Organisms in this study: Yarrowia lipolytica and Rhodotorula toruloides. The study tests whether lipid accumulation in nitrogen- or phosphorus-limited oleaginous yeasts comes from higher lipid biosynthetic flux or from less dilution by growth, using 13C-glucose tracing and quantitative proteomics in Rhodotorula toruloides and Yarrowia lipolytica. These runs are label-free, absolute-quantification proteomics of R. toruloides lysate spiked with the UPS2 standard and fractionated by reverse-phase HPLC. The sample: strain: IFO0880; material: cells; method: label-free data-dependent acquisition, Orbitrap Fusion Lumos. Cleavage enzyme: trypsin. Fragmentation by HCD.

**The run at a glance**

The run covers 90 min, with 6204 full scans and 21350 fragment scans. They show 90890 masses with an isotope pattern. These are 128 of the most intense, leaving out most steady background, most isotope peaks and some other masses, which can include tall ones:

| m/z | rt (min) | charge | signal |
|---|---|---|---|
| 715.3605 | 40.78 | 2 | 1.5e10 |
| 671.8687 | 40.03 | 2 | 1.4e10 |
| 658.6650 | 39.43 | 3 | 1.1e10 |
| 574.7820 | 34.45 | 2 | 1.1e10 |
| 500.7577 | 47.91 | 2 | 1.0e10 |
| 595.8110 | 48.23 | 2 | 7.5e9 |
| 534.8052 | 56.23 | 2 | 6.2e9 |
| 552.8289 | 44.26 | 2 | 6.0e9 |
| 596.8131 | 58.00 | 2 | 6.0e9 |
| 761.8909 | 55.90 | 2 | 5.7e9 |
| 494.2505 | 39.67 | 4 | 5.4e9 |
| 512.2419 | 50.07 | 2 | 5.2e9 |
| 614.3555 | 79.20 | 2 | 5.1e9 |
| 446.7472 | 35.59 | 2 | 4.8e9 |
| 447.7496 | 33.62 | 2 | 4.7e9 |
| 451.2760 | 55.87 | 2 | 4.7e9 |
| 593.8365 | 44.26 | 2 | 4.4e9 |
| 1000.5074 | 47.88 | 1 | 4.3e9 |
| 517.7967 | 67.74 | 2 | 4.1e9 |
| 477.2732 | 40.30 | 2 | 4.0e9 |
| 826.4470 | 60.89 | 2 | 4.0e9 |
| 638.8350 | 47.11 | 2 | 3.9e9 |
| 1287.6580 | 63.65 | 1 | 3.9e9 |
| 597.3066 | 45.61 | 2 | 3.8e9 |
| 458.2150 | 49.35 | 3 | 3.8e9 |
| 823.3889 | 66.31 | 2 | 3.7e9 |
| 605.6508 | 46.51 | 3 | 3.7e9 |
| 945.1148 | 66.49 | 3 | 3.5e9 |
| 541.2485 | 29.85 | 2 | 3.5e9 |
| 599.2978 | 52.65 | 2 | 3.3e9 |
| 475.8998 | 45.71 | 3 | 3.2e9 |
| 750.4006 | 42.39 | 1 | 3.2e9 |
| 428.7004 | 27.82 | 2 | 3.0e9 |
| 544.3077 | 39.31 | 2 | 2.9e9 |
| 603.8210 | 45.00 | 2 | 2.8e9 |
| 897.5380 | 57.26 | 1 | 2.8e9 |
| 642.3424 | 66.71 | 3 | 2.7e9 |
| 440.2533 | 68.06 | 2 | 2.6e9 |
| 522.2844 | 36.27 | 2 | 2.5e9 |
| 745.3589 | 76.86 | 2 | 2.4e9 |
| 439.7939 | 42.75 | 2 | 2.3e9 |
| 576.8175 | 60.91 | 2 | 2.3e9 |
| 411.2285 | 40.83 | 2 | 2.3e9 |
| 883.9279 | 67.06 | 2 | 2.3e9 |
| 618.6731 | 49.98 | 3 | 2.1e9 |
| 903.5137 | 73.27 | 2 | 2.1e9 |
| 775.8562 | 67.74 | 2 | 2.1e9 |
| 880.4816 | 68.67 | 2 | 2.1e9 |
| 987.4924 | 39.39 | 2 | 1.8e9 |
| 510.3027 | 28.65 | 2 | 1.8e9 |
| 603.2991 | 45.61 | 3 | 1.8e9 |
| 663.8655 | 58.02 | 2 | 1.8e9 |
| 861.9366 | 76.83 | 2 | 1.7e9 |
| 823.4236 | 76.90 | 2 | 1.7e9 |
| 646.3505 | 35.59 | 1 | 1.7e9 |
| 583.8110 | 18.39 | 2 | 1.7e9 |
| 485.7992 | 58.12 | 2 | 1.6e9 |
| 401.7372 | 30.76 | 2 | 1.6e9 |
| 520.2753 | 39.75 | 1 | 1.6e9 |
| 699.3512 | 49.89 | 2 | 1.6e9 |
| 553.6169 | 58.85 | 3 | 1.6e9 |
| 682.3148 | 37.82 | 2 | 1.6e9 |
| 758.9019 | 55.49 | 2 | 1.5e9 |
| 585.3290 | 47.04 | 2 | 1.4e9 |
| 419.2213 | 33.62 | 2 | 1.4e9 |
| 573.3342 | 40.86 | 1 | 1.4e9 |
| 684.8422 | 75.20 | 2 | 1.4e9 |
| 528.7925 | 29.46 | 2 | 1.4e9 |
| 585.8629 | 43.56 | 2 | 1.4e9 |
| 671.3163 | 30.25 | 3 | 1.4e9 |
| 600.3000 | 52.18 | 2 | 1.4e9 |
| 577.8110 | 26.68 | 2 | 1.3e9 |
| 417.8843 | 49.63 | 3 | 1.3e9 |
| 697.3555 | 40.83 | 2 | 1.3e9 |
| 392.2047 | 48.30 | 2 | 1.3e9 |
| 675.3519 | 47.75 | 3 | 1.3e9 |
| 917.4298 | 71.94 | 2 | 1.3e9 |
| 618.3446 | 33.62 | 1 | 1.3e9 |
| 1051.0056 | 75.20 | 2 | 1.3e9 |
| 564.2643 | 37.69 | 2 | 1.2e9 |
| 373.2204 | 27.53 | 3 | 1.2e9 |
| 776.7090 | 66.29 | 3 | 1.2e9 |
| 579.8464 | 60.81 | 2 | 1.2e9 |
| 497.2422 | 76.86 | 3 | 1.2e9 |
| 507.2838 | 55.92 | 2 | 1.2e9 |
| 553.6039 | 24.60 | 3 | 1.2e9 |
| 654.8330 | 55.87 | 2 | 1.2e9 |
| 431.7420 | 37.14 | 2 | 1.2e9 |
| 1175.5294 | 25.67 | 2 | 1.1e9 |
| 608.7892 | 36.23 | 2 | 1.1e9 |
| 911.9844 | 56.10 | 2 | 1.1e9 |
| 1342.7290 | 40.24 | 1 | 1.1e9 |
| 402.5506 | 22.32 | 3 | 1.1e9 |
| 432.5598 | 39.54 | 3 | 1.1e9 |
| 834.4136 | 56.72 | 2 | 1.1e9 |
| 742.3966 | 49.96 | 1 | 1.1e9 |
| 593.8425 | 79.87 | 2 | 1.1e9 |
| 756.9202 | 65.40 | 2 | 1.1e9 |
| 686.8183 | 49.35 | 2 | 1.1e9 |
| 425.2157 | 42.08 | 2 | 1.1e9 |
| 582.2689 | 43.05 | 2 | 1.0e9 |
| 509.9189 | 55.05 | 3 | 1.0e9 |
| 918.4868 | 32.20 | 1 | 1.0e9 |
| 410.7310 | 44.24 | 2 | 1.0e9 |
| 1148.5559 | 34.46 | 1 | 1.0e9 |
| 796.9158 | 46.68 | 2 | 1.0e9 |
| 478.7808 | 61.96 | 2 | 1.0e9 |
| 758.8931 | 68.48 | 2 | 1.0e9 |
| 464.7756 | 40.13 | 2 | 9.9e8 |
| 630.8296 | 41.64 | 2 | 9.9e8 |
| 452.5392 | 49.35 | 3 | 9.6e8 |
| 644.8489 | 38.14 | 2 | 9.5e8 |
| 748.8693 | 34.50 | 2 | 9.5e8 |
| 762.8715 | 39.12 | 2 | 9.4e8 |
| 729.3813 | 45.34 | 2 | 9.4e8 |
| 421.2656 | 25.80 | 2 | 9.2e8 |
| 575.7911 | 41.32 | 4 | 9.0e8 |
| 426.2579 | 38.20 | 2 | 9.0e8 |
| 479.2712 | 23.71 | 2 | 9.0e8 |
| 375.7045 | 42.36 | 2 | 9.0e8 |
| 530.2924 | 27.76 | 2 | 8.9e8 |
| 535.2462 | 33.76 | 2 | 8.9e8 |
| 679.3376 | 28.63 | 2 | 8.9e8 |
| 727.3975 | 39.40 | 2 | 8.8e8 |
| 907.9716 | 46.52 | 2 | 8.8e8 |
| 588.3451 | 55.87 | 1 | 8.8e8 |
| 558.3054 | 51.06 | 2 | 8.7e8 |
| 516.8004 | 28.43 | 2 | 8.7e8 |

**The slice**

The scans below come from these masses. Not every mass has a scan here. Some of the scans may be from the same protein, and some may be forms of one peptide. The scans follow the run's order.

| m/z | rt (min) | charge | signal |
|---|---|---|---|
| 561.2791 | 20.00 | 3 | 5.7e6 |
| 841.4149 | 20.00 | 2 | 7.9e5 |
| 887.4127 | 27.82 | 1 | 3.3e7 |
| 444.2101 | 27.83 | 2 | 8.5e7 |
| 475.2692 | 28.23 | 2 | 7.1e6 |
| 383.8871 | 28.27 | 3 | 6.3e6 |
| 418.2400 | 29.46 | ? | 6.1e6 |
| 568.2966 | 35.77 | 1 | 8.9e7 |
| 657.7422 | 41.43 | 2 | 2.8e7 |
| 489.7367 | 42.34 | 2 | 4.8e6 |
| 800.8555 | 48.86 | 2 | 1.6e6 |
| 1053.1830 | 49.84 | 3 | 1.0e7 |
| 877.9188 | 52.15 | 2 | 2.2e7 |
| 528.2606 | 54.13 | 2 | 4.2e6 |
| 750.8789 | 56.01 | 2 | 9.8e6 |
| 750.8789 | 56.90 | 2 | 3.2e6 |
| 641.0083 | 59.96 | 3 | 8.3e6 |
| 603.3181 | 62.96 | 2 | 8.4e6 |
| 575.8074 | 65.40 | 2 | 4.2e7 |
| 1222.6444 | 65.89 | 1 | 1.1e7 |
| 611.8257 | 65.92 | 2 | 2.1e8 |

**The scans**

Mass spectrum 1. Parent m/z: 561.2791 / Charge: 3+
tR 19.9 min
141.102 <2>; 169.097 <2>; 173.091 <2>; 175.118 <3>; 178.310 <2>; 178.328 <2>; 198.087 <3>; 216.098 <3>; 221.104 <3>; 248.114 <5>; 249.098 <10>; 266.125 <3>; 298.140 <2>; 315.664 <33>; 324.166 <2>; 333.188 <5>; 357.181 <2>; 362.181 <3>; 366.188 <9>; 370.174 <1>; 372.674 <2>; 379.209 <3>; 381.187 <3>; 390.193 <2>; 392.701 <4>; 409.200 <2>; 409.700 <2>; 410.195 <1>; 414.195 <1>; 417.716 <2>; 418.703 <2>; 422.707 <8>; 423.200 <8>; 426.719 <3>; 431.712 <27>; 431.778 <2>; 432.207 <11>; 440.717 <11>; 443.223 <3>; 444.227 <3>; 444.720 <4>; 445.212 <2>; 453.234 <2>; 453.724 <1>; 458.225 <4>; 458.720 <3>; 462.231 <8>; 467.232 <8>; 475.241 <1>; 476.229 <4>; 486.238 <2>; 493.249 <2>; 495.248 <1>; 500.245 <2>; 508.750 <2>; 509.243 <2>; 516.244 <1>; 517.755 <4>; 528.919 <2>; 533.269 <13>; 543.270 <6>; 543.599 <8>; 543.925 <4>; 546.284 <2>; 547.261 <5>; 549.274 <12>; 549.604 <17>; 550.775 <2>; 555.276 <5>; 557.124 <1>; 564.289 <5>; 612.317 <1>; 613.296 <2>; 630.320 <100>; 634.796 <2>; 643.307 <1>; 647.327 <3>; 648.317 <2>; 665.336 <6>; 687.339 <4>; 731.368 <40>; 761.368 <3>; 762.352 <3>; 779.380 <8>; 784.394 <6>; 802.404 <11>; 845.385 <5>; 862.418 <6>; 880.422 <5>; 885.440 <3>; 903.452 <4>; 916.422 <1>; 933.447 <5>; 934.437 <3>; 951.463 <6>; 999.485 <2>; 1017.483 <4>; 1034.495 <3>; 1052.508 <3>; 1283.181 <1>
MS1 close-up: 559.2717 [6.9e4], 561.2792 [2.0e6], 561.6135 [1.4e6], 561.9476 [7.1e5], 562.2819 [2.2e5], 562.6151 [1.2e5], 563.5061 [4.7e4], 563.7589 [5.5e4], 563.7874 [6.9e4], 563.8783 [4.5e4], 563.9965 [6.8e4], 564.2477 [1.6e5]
Possible sequences:
- QHINATNTATPAESAR - 90%
Fragment matches:
630.320,y6
731.368,y7
315.664,y6 2+
431.712,b8-H2O 2+
533.269,y5
440.717,b8 2+
432.207,b8-NH3 2+
802.404,y8
249.098,b2-NH3
366.188,y7 2+
467.232,b9-H2O 2+
779.380,b7
462.231,y4
784.394,y8-H2O
665.336,b6
862.418,b8-H2O
951.463,b9
333.188,y3
880.422,b8
547.261,b5-NH3
933.447,b9-H2O
555.276,precursor-H2O 3+
564.289,b5
248.114,b2-H2O
517.755,b10-H2O 2+
903.452,y9
392.701,y8-H2O 2+
1052.508,b10
198.087,internal TN-H2O
379.209,b3
266.125,b2
647.327,b6-H2O
362.181,b3-NH3
761.368,b7-H2O
762.352,b7-NH3
443.223,y9-H2O 2+
216.098,internal TN
885.440,y9-H2O
934.437,b9-NH3
175.118,y1
381.187,b7-H2O 2+
1034.495,b10-H2O
173.091,internal AT
550.775,y11-H2O 2+
324.166,b6-H2O 2+
999.485,y10-H2O
169.097,internal PA
613.296,y6-NH3
390.193,b7 2+
141.102,internal PA-CO
493.249,b4
500.245,y10-H2O 2+
357.181,y7-H2O 2+
298.140,internal PAE
643.307,y13-H2O 2+
516.244,y5-NH3
475.241,b4-H2O

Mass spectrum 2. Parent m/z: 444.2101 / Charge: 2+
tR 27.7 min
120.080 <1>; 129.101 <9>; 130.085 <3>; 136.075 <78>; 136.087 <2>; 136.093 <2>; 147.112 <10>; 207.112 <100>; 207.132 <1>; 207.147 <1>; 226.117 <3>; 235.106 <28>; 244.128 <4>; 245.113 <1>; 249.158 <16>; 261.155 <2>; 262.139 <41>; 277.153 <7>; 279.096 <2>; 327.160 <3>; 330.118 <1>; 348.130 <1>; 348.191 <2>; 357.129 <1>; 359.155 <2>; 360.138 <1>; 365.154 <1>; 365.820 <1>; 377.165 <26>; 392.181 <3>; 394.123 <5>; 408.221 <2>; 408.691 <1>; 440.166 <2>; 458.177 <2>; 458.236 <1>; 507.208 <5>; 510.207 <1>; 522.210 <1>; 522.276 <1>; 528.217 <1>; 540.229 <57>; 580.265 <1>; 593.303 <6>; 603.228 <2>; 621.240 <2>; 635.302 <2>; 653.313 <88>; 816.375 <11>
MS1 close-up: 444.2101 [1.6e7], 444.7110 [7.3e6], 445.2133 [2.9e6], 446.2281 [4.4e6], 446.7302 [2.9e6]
Possible sequences:
- AYIYDDK - 99%
Protein: Acireductone dioxygenase (FGENESH: predicted gene_9.43, A0A0K3CNT6)
Fragment matches:
207.112,a2
653.313,y5
136.075,immonium Y
540.229,y4
262.139,y2
235.106,b2
377.165,y3
249.158,internal YI-CO
816.375,y6
147.112,y1
129.101,y1-H2O
277.153,internal YI
507.208,internal IYDD
394.123,internal YDD
244.128,y2-H2O
130.085,y1-NH3
392.181,internal IYD
327.160,y5 2+
359.155,y3-H2O
635.302,y5-H2O
348.191,b3
279.096,internal YD
245.113,y2-NH3
408.691,y6 2+
360.138,y3-NH3

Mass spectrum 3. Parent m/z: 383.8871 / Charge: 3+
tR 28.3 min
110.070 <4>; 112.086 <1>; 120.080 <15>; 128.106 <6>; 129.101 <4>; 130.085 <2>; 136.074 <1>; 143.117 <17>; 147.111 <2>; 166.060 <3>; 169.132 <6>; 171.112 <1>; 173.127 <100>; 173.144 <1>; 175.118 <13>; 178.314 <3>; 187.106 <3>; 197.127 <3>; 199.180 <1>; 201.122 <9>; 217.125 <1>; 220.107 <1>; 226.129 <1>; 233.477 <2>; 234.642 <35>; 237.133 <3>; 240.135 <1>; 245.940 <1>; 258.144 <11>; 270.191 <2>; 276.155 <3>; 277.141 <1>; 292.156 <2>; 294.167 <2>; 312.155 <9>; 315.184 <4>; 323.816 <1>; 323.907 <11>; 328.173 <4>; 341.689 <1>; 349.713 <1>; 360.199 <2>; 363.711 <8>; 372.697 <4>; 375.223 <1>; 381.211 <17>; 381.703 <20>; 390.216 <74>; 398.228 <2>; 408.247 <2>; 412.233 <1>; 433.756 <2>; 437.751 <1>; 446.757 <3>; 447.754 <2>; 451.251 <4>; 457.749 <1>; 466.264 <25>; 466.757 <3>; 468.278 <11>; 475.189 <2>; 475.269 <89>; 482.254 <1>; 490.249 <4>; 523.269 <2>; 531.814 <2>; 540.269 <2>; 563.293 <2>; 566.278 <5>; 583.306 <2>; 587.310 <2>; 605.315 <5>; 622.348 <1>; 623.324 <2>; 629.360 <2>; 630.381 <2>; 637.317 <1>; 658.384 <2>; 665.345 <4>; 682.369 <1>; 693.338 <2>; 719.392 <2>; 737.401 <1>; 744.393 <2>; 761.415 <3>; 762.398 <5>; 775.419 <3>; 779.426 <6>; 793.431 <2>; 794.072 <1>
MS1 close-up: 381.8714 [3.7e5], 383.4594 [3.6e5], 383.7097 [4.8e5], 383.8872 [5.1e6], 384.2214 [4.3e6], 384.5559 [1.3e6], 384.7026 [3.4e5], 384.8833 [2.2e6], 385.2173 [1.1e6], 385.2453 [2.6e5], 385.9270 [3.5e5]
Possible sequences:
- SIGIPVDHRR - 99%
Protein: BY PROTMAP: gi|472587440|gb|EMS24939.1| 60S ribosomal protein l13 [Rhodosporidium toruloides NP11] (FGENESH: predicted gene_2.717, A0A0K3CAL3)
Fragment matches:
173.127,a2
475.269,y8 2+
390.216,y6 2+
234.642,y3 2+
466.264,y8-H2O 2+
381.703,y6-NH3 2+
381.211,y6-H2O 2+
143.117,internal IG-CO
175.118,y1
468.278,b5
258.144,b3
201.122,b2
312.155,internal PVD
169.132,internal PV-CO
779.426,y6
762.398,y6-NH3
566.278,y4-NH3
605.315,internal PVDHR
110.070,immonium H
451.251,y3-NH3
665.345,y5-NH3
446.757,y7 2+
761.415,y6-H2O
466.757,y8-NH3 2+
197.127,internal PV
294.167,internal HR
583.306,y4
292.156,y4 2+
531.814,y9 2+
682.369,b7
171.112,internal IG
240.135,b3-H2O
112.086,immonium R-NH3
341.689,y5 2+
226.129,y3-NH3 2+
437.751,y7-H2O 2+

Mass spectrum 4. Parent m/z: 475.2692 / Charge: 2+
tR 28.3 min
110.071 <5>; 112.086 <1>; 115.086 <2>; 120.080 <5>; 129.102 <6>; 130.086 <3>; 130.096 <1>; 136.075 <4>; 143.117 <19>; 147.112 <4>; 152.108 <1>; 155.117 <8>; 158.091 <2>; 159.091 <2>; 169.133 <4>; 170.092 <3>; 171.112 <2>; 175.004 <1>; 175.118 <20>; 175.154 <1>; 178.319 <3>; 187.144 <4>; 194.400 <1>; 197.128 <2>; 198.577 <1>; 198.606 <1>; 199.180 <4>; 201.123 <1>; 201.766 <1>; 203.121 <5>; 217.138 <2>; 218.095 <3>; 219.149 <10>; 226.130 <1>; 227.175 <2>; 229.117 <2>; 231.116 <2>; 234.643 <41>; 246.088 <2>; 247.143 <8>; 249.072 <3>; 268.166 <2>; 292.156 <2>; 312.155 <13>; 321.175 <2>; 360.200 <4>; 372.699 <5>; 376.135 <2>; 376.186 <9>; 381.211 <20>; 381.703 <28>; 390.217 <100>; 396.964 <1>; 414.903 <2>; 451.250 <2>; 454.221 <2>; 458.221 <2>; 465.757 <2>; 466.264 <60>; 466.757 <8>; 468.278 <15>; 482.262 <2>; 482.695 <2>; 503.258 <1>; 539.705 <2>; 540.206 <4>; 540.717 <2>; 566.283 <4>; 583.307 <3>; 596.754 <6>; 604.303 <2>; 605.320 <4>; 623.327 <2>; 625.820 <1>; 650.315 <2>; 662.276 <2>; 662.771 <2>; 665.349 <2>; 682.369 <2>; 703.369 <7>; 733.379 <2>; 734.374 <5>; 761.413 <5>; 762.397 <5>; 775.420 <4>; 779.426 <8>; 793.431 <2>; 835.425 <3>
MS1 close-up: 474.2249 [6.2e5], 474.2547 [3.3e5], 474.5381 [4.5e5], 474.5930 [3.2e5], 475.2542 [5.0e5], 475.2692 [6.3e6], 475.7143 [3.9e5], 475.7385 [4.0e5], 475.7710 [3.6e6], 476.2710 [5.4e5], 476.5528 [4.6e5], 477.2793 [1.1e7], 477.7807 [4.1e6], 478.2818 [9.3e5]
Against scan 3, this peptide measures about 200.12 Da lighter. The peaks in common include scan 3's y1, y4, y4 2+, y6 and y6 2+. Moved by the same mass: scan 3's b5 to 268.166 (b3 here), b7 to 482.262 (b5 here).
Possible sequences:
- GIPVDHRR - 95%
Protein: BY PROTMAP: gi|472587440|gb|EMS24939.1| 60S ribosomal protein l13 [Rhodosporidium toruloides NP11] (FGENESH: predicted gene_2.717, A0A0K3CAL3)
Fragment matches:
390.217,y6 2+
466.264,precursor-H2O 2+
381.703,y6-NH3 2+
381.211,y6-H2O 2+
175.118,y1
143.117,a2
468.278,y3
312.155,internal PVD
779.426,y6
466.757,precursor-NH3 2+
761.413,y6-H2O
762.397,y6-NH3
110.071,immonium H
775.420,b7
169.133,internal PV-CO
566.283,y4-NH3
583.307,y4
171.112,b2
482.262,b5
292.156,y4 2+
451.250,y3-NH3
682.369,y5
197.128,internal PV
665.349,y5-NH3
158.091,y1-NH3
268.166,b3
112.086,immonium R-NH3

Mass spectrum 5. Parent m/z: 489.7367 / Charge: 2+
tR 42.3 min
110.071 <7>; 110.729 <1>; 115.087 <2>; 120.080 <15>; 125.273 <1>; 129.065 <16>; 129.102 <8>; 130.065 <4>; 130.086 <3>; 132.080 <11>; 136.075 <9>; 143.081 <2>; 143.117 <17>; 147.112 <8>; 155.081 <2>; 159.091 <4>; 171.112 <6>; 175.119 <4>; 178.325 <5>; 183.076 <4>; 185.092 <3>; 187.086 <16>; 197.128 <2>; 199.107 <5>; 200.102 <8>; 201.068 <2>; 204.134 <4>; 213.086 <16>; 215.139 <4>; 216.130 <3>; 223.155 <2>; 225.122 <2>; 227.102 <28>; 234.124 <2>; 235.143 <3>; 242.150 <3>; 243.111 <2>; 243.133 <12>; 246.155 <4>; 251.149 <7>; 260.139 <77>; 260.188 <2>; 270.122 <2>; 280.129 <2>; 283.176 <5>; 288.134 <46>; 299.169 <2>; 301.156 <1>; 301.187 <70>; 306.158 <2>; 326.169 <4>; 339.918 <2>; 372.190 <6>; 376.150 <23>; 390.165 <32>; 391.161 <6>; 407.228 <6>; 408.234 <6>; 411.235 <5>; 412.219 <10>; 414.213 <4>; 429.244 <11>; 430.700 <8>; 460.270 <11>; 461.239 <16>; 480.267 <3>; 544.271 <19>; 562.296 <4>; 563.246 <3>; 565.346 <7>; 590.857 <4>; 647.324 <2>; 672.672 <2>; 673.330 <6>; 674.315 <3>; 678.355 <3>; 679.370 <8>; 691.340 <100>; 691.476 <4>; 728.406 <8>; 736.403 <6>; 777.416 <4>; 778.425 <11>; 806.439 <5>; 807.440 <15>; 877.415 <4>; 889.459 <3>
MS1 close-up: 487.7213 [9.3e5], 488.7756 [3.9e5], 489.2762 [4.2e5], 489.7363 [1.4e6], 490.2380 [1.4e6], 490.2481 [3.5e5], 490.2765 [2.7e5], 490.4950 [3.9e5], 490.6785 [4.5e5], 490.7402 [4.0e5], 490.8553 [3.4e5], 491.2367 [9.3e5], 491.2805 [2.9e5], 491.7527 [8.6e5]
Possible sequences:
- TWFDQPGK - 99%
Protein: BY PROTMAP: gi|472587440|gb|EMS24939.1| 60S ribosomal protein l13 [Rhodosporidium toruloides NP11] (FGENESH: predicted gene_2.717, A0A0K3CAL3)
Fragment matches:
691.340,y6
260.139,a2
301.187,y3
288.134,b2
544.271,y5
120.080,immonium F
429.244,y4
412.219,y4-NH3
147.112,y1
129.102,y1-H2O
430.700,y7-NH3 2+
391.161,internal FDQ
673.330,y6-H2O
411.235,y4-H2O
283.176,y3-H2O
204.134,y2
159.091,immonium W
877.415,y7
130.086,y1-NH3
674.315,y6-NH3
270.122,b2-H2O
155.081,internal PG

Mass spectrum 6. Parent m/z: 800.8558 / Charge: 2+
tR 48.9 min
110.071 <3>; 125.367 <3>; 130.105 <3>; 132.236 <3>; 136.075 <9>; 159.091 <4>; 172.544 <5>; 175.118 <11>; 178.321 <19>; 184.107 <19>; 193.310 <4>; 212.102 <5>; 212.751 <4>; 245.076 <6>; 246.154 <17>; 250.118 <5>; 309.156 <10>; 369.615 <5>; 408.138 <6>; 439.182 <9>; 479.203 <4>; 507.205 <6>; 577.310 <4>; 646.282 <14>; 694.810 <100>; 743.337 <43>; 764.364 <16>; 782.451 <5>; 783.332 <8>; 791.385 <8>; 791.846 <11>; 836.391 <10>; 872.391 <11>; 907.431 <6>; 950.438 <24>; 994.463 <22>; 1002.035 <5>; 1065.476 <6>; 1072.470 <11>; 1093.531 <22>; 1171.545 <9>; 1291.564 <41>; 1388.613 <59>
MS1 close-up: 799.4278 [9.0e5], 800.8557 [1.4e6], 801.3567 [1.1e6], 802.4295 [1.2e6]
Possible sequences:
- NPPPEDWPYEEAR with an M+1 precursor - 99%
Protein: Flap endonuclease 1 (FGENESH: predicted gene_14.64, A0A0K3CNS9)
Fragment matches:
694.810,y11 2+
1388.613,y11
743.337,y12 2+
1291.564,y10
950.438,y7
184.107,a2
246.154,y2
764.364,y6
646.282,y10 2+
175.118,y1
791.846,precursor-NH3 2+
309.156,b3
439.182,internal PPED
136.075,immonium Y
245.076,internal ED
1065.476,y8
212.102,b2
159.091,immonium W

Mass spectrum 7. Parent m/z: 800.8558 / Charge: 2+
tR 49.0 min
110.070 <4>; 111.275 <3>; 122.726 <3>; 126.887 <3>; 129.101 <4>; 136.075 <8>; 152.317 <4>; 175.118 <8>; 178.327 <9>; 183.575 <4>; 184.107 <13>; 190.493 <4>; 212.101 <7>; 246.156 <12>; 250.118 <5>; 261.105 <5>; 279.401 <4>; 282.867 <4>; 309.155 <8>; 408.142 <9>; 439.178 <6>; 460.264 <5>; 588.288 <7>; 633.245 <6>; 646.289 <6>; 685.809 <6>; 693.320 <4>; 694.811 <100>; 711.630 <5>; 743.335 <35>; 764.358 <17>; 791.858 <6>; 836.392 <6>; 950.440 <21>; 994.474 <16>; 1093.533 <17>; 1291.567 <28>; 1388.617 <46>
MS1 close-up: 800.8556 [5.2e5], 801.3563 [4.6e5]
Possible sequences:
- NPPPEDWPYEEAR with an M+1 precursor - 99%
Protein: Flap endonuclease 1 (FGENESH: predicted gene_14.64, A0A0K3CNS9)
Fragment matches:
694.811,y11 2+
1388.617,y11
743.335,y12 2+
1291.567,y10
950.440,y7
764.358,y6
184.107,a2
246.156,y2
175.118,y1
309.155,b3
136.075,immonium Y
212.101,b2
646.289,y10 2+
791.858,precursor-NH3 2+
685.809,y11-H2O 2+
633.245,b6-NH3

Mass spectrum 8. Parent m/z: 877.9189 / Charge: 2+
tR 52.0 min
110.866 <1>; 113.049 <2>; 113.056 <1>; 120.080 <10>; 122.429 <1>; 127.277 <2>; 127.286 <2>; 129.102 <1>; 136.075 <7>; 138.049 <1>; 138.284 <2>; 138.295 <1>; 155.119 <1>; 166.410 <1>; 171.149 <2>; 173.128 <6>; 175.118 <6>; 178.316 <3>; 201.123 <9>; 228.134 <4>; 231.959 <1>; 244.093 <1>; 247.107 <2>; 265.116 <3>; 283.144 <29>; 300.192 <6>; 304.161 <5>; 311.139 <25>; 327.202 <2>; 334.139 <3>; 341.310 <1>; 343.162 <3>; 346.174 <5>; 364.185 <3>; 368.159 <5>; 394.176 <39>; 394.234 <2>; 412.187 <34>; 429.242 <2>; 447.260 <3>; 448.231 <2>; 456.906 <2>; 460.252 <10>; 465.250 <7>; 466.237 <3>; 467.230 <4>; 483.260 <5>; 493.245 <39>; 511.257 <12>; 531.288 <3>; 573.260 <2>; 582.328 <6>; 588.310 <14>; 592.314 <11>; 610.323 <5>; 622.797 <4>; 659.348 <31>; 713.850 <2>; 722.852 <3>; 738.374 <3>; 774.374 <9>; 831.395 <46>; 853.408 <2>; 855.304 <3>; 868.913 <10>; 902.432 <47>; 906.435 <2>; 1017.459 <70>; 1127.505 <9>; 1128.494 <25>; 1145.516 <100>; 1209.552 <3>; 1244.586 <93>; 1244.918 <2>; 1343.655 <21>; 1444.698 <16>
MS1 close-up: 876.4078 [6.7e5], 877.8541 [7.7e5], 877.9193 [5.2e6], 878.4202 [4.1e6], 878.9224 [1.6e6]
Possible sequences:
- FYTVVQDAGDAGAGVER - 99%
Protein: Phosphomevalonate kinase (FGENESH: predicted gene_1.296, A0A0K3C7I9)
Fragment matches:
1145.516,y12
1244.586,y13
1017.459,y11
902.432,y10
831.395,y9
394.176,b3-H2O
493.245,b4-H2O
412.187,b3
659.348,y7
283.144,a2
1128.494,y12-NH3
311.139,b2
1343.655,y14
1444.698,y15
588.310,y6
511.257,b4
592.314,b5-H2O
868.913,precursor-H2O 2+
120.080,immonium F
460.252,y4
1127.505,y12-H2O
201.123,internal TV
774.374,y8
136.075,immonium Y
300.192,internal TVV
173.128,internal TV-CO
175.118,y1
582.328,a5
304.161,y2
610.323,b5
346.174,internal YTV-H2O
483.260,a4
228.134,internal VQ
622.797,y13 2+
531.288,y5
343.162,internal VQD
722.852,y15 2+
265.116,internal YT
364.185,internal YTV
906.435,b8-H2O
853.408,b7
573.260,y12 2+
713.850,y15-H2O 2+
247.107,internal YT-H2O
327.202,internal VVQ
244.093,internal QD

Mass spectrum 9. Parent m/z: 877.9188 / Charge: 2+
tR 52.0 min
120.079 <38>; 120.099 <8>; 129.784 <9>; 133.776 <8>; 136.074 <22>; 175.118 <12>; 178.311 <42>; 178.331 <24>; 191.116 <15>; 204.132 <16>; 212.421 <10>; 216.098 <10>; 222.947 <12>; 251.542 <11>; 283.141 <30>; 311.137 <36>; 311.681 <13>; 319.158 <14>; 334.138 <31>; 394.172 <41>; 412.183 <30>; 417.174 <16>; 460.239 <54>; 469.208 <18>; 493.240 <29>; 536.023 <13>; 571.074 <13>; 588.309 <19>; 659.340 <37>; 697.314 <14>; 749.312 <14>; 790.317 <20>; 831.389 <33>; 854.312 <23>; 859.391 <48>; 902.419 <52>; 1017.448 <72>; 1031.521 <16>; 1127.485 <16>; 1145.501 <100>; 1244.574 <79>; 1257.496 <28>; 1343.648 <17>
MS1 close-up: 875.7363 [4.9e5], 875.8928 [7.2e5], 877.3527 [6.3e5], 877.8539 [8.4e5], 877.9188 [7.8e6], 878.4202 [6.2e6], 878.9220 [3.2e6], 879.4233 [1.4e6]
Same precursor as scan 8 and at about the same time. Shared peaks include that scan's y6, y7, y9, y10, y11, y12, y13 and y14.
Possible sequences:
- FYTVVQDAGDAGAGVER - 99%
Protein: Phosphomevalonate kinase (FGENESH: predicted gene_1.296, A0A0K3C7I9)
Fragment matches:
1145.501,y12
1244.574,y13
1017.448,y11
902.419,y10
394.172,b3-H2O
120.079,immonium F
659.340,y7
311.137,b2
831.389,y9
412.183,b3
283.141,a2
493.240,b4-H2O
136.074,immonium Y
588.309,y6
1343.648,y14
1127.485,y12-H2O
175.118,y1

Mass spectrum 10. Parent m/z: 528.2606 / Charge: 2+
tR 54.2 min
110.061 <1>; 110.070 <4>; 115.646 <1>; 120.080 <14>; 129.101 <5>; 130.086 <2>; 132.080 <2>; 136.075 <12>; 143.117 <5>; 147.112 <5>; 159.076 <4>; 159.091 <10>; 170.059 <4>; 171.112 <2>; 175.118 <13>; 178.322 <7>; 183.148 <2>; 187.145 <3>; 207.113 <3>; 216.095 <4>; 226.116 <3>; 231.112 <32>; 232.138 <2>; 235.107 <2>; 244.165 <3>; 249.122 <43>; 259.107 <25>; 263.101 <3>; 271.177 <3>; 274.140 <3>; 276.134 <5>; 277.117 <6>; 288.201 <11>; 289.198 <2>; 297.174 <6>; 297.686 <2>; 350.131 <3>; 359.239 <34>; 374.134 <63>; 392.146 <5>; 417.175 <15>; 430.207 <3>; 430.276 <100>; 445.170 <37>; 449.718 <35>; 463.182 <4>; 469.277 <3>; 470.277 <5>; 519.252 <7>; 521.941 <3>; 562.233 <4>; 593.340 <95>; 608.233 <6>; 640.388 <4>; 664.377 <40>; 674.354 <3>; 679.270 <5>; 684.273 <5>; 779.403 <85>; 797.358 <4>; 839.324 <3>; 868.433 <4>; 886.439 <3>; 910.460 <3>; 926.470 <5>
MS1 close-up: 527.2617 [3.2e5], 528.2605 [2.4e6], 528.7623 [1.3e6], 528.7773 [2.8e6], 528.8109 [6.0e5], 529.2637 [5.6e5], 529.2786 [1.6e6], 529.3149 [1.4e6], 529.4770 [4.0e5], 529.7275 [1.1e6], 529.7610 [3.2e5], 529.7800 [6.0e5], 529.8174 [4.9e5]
Possible sequences:
- EFN(deam)AYAALR - 99%
Protein: BY PROTMAP: gi|472587440|gb|EMS24939.1| 60S ribosomal protein l13 [Rhodosporidium toruloides NP11] (FGENESH: predicted gene_2.717, A0A0K3CAL3)
Fragment matches:
430.276,y4
593.340,y5
779.403,y7
374.134,b3-H2O
249.122,a2
664.377,y6
445.170,b4-H2O
359.239,y3
259.107,b2-H2O
120.080,immonium F
175.118,y1
136.075,immonium Y
288.201,y2
519.252,precursor-H2O 2+
277.117,b2
297.174,y5 2+
608.233,b5-H2O
679.270,b6-H2O
926.470,y8
392.146,b3
463.182,b4
207.113,internal AY-CO
263.101,internal FN(deam)
350.131,internal N(deam)AY
271.177,y2-NH3
235.107,internal AY

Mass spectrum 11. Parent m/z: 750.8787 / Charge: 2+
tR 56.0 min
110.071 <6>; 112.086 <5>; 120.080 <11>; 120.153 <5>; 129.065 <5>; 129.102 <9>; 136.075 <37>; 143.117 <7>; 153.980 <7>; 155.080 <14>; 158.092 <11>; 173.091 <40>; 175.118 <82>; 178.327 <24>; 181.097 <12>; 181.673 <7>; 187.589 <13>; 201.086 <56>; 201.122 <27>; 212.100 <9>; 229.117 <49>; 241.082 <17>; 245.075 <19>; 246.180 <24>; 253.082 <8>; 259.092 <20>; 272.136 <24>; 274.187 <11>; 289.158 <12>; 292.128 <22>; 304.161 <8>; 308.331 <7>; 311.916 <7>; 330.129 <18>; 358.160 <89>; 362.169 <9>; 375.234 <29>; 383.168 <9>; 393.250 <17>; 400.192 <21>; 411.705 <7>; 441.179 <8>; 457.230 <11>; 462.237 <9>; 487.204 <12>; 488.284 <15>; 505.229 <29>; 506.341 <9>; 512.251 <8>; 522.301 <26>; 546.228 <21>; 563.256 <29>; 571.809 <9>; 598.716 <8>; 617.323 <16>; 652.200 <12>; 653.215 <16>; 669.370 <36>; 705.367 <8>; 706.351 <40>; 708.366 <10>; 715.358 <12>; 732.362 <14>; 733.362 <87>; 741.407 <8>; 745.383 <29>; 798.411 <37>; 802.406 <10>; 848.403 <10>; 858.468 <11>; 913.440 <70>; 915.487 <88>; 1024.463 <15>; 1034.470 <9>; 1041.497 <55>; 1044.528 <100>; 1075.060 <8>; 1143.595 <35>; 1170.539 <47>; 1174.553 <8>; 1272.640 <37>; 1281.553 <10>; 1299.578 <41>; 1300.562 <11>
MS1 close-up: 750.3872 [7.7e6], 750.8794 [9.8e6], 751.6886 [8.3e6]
Possible sequences:
- VEEVEGLQEAIER - 99%
Protein: Phosphomevalonate kinase (FGENESH: predicted gene_1.296, A0A0K3C7I9)
Fragment matches:
1044.528,y9
358.160,b3
915.487,y8
175.118,y1
229.117,b2
1272.640,y11
1143.595,y10
745.383,y6
201.122,a2
617.323,y5
488.284,y4
487.204,internal EEVE
158.092,y1-NH3
457.230,b4
858.468,y7
304.161,y2
112.086,immonium R-NH3

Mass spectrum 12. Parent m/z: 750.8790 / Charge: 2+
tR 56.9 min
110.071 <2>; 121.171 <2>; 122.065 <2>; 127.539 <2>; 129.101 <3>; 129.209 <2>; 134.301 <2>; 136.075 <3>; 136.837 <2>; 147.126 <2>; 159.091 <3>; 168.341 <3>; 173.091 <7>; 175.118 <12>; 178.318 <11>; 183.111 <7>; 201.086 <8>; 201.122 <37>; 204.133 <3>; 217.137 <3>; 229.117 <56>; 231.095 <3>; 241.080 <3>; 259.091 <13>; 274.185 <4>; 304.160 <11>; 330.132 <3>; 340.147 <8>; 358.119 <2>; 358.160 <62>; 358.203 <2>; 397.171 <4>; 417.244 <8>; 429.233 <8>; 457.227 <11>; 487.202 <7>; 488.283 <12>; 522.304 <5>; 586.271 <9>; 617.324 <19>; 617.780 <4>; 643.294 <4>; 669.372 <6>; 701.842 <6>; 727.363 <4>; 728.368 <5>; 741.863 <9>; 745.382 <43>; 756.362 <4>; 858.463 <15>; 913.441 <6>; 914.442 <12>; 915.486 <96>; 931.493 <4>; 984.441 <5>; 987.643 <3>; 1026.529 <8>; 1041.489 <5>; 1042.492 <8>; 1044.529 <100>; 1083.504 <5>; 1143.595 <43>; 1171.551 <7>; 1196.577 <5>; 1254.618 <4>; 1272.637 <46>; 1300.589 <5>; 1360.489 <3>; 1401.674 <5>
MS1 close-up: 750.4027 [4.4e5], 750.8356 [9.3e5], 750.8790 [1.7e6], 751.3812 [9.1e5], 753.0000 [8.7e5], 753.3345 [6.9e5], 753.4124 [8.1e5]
The same precursor as scan 11. The peaks in common include that scan's y4, y5, y6, y7, y8, y9, y10 and y11.
Possible sequences:
- VEEVEGLQEAIER - 99%
Protein: Phosphomevalonate kinase (FGENESH: predicted gene_1.296, A0A0K3C7I9)
Fragment matches:
1044.529,y9
915.486,y8
358.160,b3
229.117,b2
1272.637,y11
1143.595,y10
745.382,y6
201.122,a2
617.324,y5
858.463,y7
259.091,internal EE
175.118,y1
488.283,y4
304.160,y2
457.227,b4
586.271,b5
417.244,y3
429.233,a4
340.147,b3-H2O
201.086,internal EA
487.202,internal EEVE
173.091,internal EA-CO
1401.674,y12
727.363,y6-H2O
1254.618,y11-H2O
643.294,b6
241.080,internal EE-H2O
231.095,internal EE-CO

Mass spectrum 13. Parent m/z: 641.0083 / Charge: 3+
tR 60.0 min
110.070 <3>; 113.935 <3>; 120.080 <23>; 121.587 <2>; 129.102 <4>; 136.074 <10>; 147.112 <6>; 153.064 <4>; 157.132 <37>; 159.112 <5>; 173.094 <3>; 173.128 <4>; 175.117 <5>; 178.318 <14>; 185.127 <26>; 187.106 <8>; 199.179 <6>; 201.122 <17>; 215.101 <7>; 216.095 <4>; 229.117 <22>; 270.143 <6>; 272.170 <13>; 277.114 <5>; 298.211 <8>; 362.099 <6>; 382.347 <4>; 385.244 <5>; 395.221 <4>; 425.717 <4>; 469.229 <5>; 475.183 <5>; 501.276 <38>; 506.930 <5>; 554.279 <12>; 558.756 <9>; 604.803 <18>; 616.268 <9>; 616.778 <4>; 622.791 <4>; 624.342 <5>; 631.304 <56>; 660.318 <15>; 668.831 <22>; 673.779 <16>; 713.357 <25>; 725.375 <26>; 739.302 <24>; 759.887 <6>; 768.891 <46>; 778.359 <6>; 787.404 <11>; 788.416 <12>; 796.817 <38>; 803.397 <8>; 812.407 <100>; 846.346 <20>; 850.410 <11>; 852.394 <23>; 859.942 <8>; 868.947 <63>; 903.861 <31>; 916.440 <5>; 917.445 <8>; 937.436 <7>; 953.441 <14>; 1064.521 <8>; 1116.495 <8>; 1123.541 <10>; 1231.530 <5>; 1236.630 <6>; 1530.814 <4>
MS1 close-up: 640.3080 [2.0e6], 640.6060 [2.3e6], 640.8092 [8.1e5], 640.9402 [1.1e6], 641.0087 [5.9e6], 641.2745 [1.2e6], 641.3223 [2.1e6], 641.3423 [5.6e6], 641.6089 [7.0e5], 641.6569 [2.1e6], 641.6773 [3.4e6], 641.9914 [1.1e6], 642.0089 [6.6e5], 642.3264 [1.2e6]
Possible sequences:
- ALLSSLQTGLSHPDPATGR - 99%
Protein: BY PROTMAP: gi|647394802|emb|CDR36036.1| RHTO0S01e12772g1_1 [Rhodosporidium toruloides] (FGENESH: predicted gene_2.339, A0A0K3C6M6)
Fragment matches:
812.407,y16 2+
868.947,y17 2+
768.891,y15 2+
501.276,y5
157.132,a2
185.127,b2
725.375,y14 2+
713.357,y7
668.831,y13 2+
604.803,y12 2+
201.122,internal LS
660.318,y13-NH3 2+
554.279,y11 2+
850.410,y8
859.942,y17-H2O 2+
803.397,y16-H2O 2+
298.211,b3
937.436,y9
270.143,internal PAT
759.887,y15-H2O 2+
385.244,b4
175.117,y1
469.229,y9 2+
425.717,y8 2+
173.128,internal LS-CO
110.070,immonium H

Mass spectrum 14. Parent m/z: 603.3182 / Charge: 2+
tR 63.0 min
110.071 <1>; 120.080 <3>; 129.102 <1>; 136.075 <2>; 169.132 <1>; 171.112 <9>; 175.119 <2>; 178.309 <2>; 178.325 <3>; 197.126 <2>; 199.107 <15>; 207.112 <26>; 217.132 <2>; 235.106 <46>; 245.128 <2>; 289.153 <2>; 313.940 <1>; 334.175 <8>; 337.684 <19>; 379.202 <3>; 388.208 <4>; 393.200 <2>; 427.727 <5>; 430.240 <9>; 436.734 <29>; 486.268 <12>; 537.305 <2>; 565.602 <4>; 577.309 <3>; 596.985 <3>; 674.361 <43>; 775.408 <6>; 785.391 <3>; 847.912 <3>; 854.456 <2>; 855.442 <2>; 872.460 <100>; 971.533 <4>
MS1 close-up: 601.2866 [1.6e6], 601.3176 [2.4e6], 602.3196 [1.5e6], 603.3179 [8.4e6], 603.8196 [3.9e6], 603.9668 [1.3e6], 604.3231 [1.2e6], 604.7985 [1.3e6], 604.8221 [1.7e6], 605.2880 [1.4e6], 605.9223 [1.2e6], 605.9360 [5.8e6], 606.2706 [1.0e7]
Possible sequences:
- SFVPTPFPSAR - 99%
Protein: Uncharacterized protein (Rt10032_c06g2827, A0A511KEL0)
Fragment matches:
872.460,y8
235.106,b2
674.361,y6
436.734,y8 2+
207.112,a2
337.684,y6 2+
199.107,internal PT
486.268,y9 2+
171.112,internal PT-CO
430.240,y4
334.175,b3
775.408,y7
427.727,y8-H2O 2+
388.208,y7 2+
971.533,y9
120.080,immonium F
577.309,y5
379.202,y7-H2O 2+
245.128,internal PF
855.442,b8-H2O
854.456,y8-H2O
217.132,internal PF-CO
175.119,y1
197.126,internal VP
169.132,internal VP-CO

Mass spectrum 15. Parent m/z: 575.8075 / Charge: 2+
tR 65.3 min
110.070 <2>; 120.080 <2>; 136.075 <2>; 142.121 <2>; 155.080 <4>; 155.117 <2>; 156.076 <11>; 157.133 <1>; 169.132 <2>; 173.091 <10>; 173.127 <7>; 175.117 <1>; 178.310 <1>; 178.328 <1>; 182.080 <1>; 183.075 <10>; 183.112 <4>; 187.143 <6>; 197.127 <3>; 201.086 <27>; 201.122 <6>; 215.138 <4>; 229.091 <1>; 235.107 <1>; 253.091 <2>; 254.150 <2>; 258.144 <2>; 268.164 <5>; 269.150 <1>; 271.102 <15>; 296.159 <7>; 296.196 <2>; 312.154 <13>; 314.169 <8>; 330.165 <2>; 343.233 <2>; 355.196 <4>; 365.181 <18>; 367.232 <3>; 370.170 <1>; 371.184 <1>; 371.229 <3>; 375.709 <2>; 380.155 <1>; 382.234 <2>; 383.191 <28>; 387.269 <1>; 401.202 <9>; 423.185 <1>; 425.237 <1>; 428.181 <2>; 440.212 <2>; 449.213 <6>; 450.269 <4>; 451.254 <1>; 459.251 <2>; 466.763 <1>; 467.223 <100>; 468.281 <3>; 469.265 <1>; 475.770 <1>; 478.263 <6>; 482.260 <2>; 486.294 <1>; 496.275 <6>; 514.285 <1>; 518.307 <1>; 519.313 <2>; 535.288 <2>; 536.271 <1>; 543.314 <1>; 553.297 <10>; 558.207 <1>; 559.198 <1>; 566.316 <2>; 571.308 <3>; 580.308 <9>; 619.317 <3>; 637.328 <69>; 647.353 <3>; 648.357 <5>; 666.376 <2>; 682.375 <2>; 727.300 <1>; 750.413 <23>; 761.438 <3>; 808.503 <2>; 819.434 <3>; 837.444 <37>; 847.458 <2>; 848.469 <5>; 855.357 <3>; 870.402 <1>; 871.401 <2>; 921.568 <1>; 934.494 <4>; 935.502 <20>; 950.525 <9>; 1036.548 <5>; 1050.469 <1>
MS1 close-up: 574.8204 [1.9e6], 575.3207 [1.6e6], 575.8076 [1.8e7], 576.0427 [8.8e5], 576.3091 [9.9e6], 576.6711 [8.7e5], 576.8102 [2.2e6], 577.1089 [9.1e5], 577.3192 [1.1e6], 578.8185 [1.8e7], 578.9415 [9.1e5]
Possible sequences:
- EALSIGIPVDH - 99%
Protein: BY PROTMAP: gi|472587440|gb|EMS24939.1| 60S ribosomal protein l13 [Rhodosporidium toruloides NP11] (FGENESH: predicted gene_2.717, A0A0K3CAL3)
Fragment matches:
467.223,y4
637.328,y6
837.444,y8
383.191,b4-H2O
201.086,b2
750.413,y7
271.102,y2
312.154,internal PVD
156.076,y1
553.297,b6-H2O
183.075,b2-H2O
173.091,a2
401.202,b4
580.308,y5
950.525,y9
314.169,b3
296.159,b3-H2O
173.127,internal LS-CO
201.122,internal LS
496.275,b5-H2O
449.213,y4-H2O
268.164,internal GIP
183.112,internal LS-H2O
571.308,b6
371.229,internal LSIG
819.434,y8-H2O
367.232,internal GIPV
619.317,y6-H2O
197.127,internal PV
253.091,y2-H2O
258.144,internal SIG
110.070,immonium H
169.132,internal PV-CO
666.376,b7-H2O
375.709,y7 2+
475.770,y9 2+
486.294,a5
370.170,y3
514.285,b5
466.763,y9-H2O 2+
543.314,a6
425.237,internal IPVD

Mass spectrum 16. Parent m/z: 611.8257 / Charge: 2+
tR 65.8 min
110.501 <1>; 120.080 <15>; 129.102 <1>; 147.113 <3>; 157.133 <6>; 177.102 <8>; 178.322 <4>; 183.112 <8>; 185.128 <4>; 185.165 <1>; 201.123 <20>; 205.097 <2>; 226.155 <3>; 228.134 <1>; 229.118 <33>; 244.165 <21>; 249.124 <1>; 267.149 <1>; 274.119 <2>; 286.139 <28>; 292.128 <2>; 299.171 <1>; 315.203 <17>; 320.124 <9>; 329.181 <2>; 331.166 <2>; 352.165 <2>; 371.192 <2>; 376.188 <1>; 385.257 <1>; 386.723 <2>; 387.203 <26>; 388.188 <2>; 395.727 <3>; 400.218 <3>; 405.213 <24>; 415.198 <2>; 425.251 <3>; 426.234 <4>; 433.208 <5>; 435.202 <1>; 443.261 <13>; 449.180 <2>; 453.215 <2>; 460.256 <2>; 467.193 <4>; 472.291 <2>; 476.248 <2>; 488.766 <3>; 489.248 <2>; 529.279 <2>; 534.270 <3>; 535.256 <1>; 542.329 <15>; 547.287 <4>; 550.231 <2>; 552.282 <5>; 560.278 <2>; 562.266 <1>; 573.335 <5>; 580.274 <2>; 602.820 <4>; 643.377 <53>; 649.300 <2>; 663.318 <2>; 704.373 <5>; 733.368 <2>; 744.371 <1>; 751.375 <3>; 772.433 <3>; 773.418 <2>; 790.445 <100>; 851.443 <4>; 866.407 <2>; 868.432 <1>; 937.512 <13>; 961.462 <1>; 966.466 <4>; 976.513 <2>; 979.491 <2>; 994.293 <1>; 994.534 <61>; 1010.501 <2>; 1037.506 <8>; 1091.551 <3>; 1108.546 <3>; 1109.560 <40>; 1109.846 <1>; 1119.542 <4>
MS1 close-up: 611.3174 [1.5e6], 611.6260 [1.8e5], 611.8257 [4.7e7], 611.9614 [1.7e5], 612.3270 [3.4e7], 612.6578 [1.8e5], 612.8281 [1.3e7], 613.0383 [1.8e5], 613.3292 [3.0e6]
Possible sequences:
- LDGFFTVQAPK - 99%
Protein: Flap endonuclease 1 (FGENESH: predicted gene_14.64, A0A0K3CNS9)
Fragment matches:
790.445,y7
994.534,y9
643.377,y6
1109.560,y10
229.118,b2
286.139,b3
405.213,a4
244.165,y2
201.123,a2
315.203,y3
120.080,immonium F
542.329,y5
443.261,y4
937.512,y8
320.124,internal DGF
177.102,internal GF-CO
433.208,b4
552.282,a5
467.193,internal DGFF
426.234,y4-NH3
602.820,precursor-H2O 2+
772.433,y7-H2O
395.727,y7 2+
147.113,y1
425.251,y4-H2O
1091.551,y10-H2O
488.766,y9-H2O 2+
226.155,y2-H2O
400.218,internal TVQA
773.418,y7-NH3
329.181,internal TVQ
205.097,internal GF
415.198,b4-H2O
352.165,internal GFF
580.274,b5
453.215,internal GFFT
460.256,y8-H2O 2+
386.723,y7-H2O 2+
663.318,b6-H2O
476.248,internal FTVQ
979.491,b9
129.102,y1-H2O
249.124,internal FT
228.134,internal VQ
299.171,internal VQA
562.266,b5-H2O
Probable second peptide in the scan: LAADFMTSPLR, charge 2, m/z 611.32; its peaks: b2 185.128, b4 371.192, y3 385.257, y4 472.291, y5 573.335, b6 649.300, y6 704.373, y7 851.443, y8 966.466, y9 1037.506, y10 1108.546

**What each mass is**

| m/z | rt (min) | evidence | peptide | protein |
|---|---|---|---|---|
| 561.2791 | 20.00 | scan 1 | QHINATNTATPAESAR | - |
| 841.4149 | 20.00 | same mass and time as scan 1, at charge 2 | QHINATNTATPAESAR | - |
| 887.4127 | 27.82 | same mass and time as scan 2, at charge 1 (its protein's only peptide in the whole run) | AYIYDDK | Acireductone dioxygenase (A0A0K3CNT6) (rests on one peptide) |
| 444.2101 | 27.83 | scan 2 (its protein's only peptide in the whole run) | AYIYDDK | Acireductone dioxygenase (A0A0K3CNT6) (rests on one peptide) |
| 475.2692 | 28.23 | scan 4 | GIPVDHRR | BY PROTMAP: gi|472587440|gb|EMS24939.1| 60S ribosomal protein l13 [Rhodosporidium toruloides NP11] (A0A0K3CAL3) |
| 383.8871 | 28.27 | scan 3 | SIGIPVDHRR | BY PROTMAP: gi|472587440|gb|EMS24939.1| 60S ribosomal protein l13 [Rhodosporidium toruloides NP11] (A0A0K3CAL3) |
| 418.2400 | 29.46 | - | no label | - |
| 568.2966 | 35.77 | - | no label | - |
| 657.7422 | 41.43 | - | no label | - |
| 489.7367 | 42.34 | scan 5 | TWFDQPGK | BY PROTMAP: gi|472587440|gb|EMS24939.1| 60S ribosomal protein l13 [Rhodosporidium toruloides NP11] (A0A0K3CAL3) |
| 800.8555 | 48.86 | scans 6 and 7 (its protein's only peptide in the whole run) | NPPPEDWPYEEAR with an M+1 precursor | Flap endonuclease 1 (A0A0K3CNS9) (rests on one peptide) |
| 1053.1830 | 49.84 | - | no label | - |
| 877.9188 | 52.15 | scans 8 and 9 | FYTVVQDAGDAGAGVER | Phosphomevalonate kinase (A0A0K3C7I9) |
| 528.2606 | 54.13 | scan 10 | EFN(deam)AYAALR | BY PROTMAP: gi|472587440|gb|EMS24939.1| 60S ribosomal protein l13 [Rhodosporidium toruloides NP11] (A0A0K3CAL3) |
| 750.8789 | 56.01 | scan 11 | VEEVEGLQEAIER | Phosphomevalonate kinase (A0A0K3C7I9) |
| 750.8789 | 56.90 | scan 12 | VEEVEGLQEAIER | Phosphomevalonate kinase (A0A0K3C7I9) |
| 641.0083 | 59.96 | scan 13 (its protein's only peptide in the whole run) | ALLSSLQTGLSHPDPATGR | BY PROTMAP: gi|647394802|emb|CDR36036.1| RHTO0S01e12772g1_1 [Rhodosporidium toruloides] (A0A0K3C6M6) (rests on one peptide) |
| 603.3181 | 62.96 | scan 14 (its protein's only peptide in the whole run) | SFVPTPFPSAR | Uncharacterized protein (A0A511KEL0) (rests on one peptide) |
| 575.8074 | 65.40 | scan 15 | EALSIGIPVDH | BY PROTMAP: gi|472587440|gb|EMS24939.1| 60S ribosomal protein l13 [Rhodosporidium toruloides NP11] (A0A0K3CAL3) |
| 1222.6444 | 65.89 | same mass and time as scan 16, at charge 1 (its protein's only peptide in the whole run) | LDGFFTVQAPK | Flap endonuclease 1 (A0A0K3CNS9) (rests on one peptide) |
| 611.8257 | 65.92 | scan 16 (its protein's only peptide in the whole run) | LDGFFTVQAPK | Flap endonuclease 1 (A0A0K3CNS9) (rests on one peptide) |

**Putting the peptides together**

- Scans 3, 4, 5, 10 and 15: 5 peptides of BY PROTMAP: gi|472587440|gb|EMS24939.1| 60S ribosomal protein l13 [Rhodosporidium toruloides NP11] (FGENESH: predicted gene_2.717, A0A0K3CAL3). These scans cover residues 30-37, 95-107 and 181-189 of its 217 residues.
- Scans 6, 7 and 16: 2 peptides of Flap endonuclease 1 (FGENESH: predicted gene_14.64, A0A0K3CNS9). These scans cover residues 269-281 and 341-351 of its 382 residues.
- Scans 8, 9, 11 and 12: 2 peptides of Phosphomevalonate kinase (FGENESH: predicted gene_1.296, A0A0K3C7I9). These scans cover residues 35-51 and 485-497 of its 501 residues.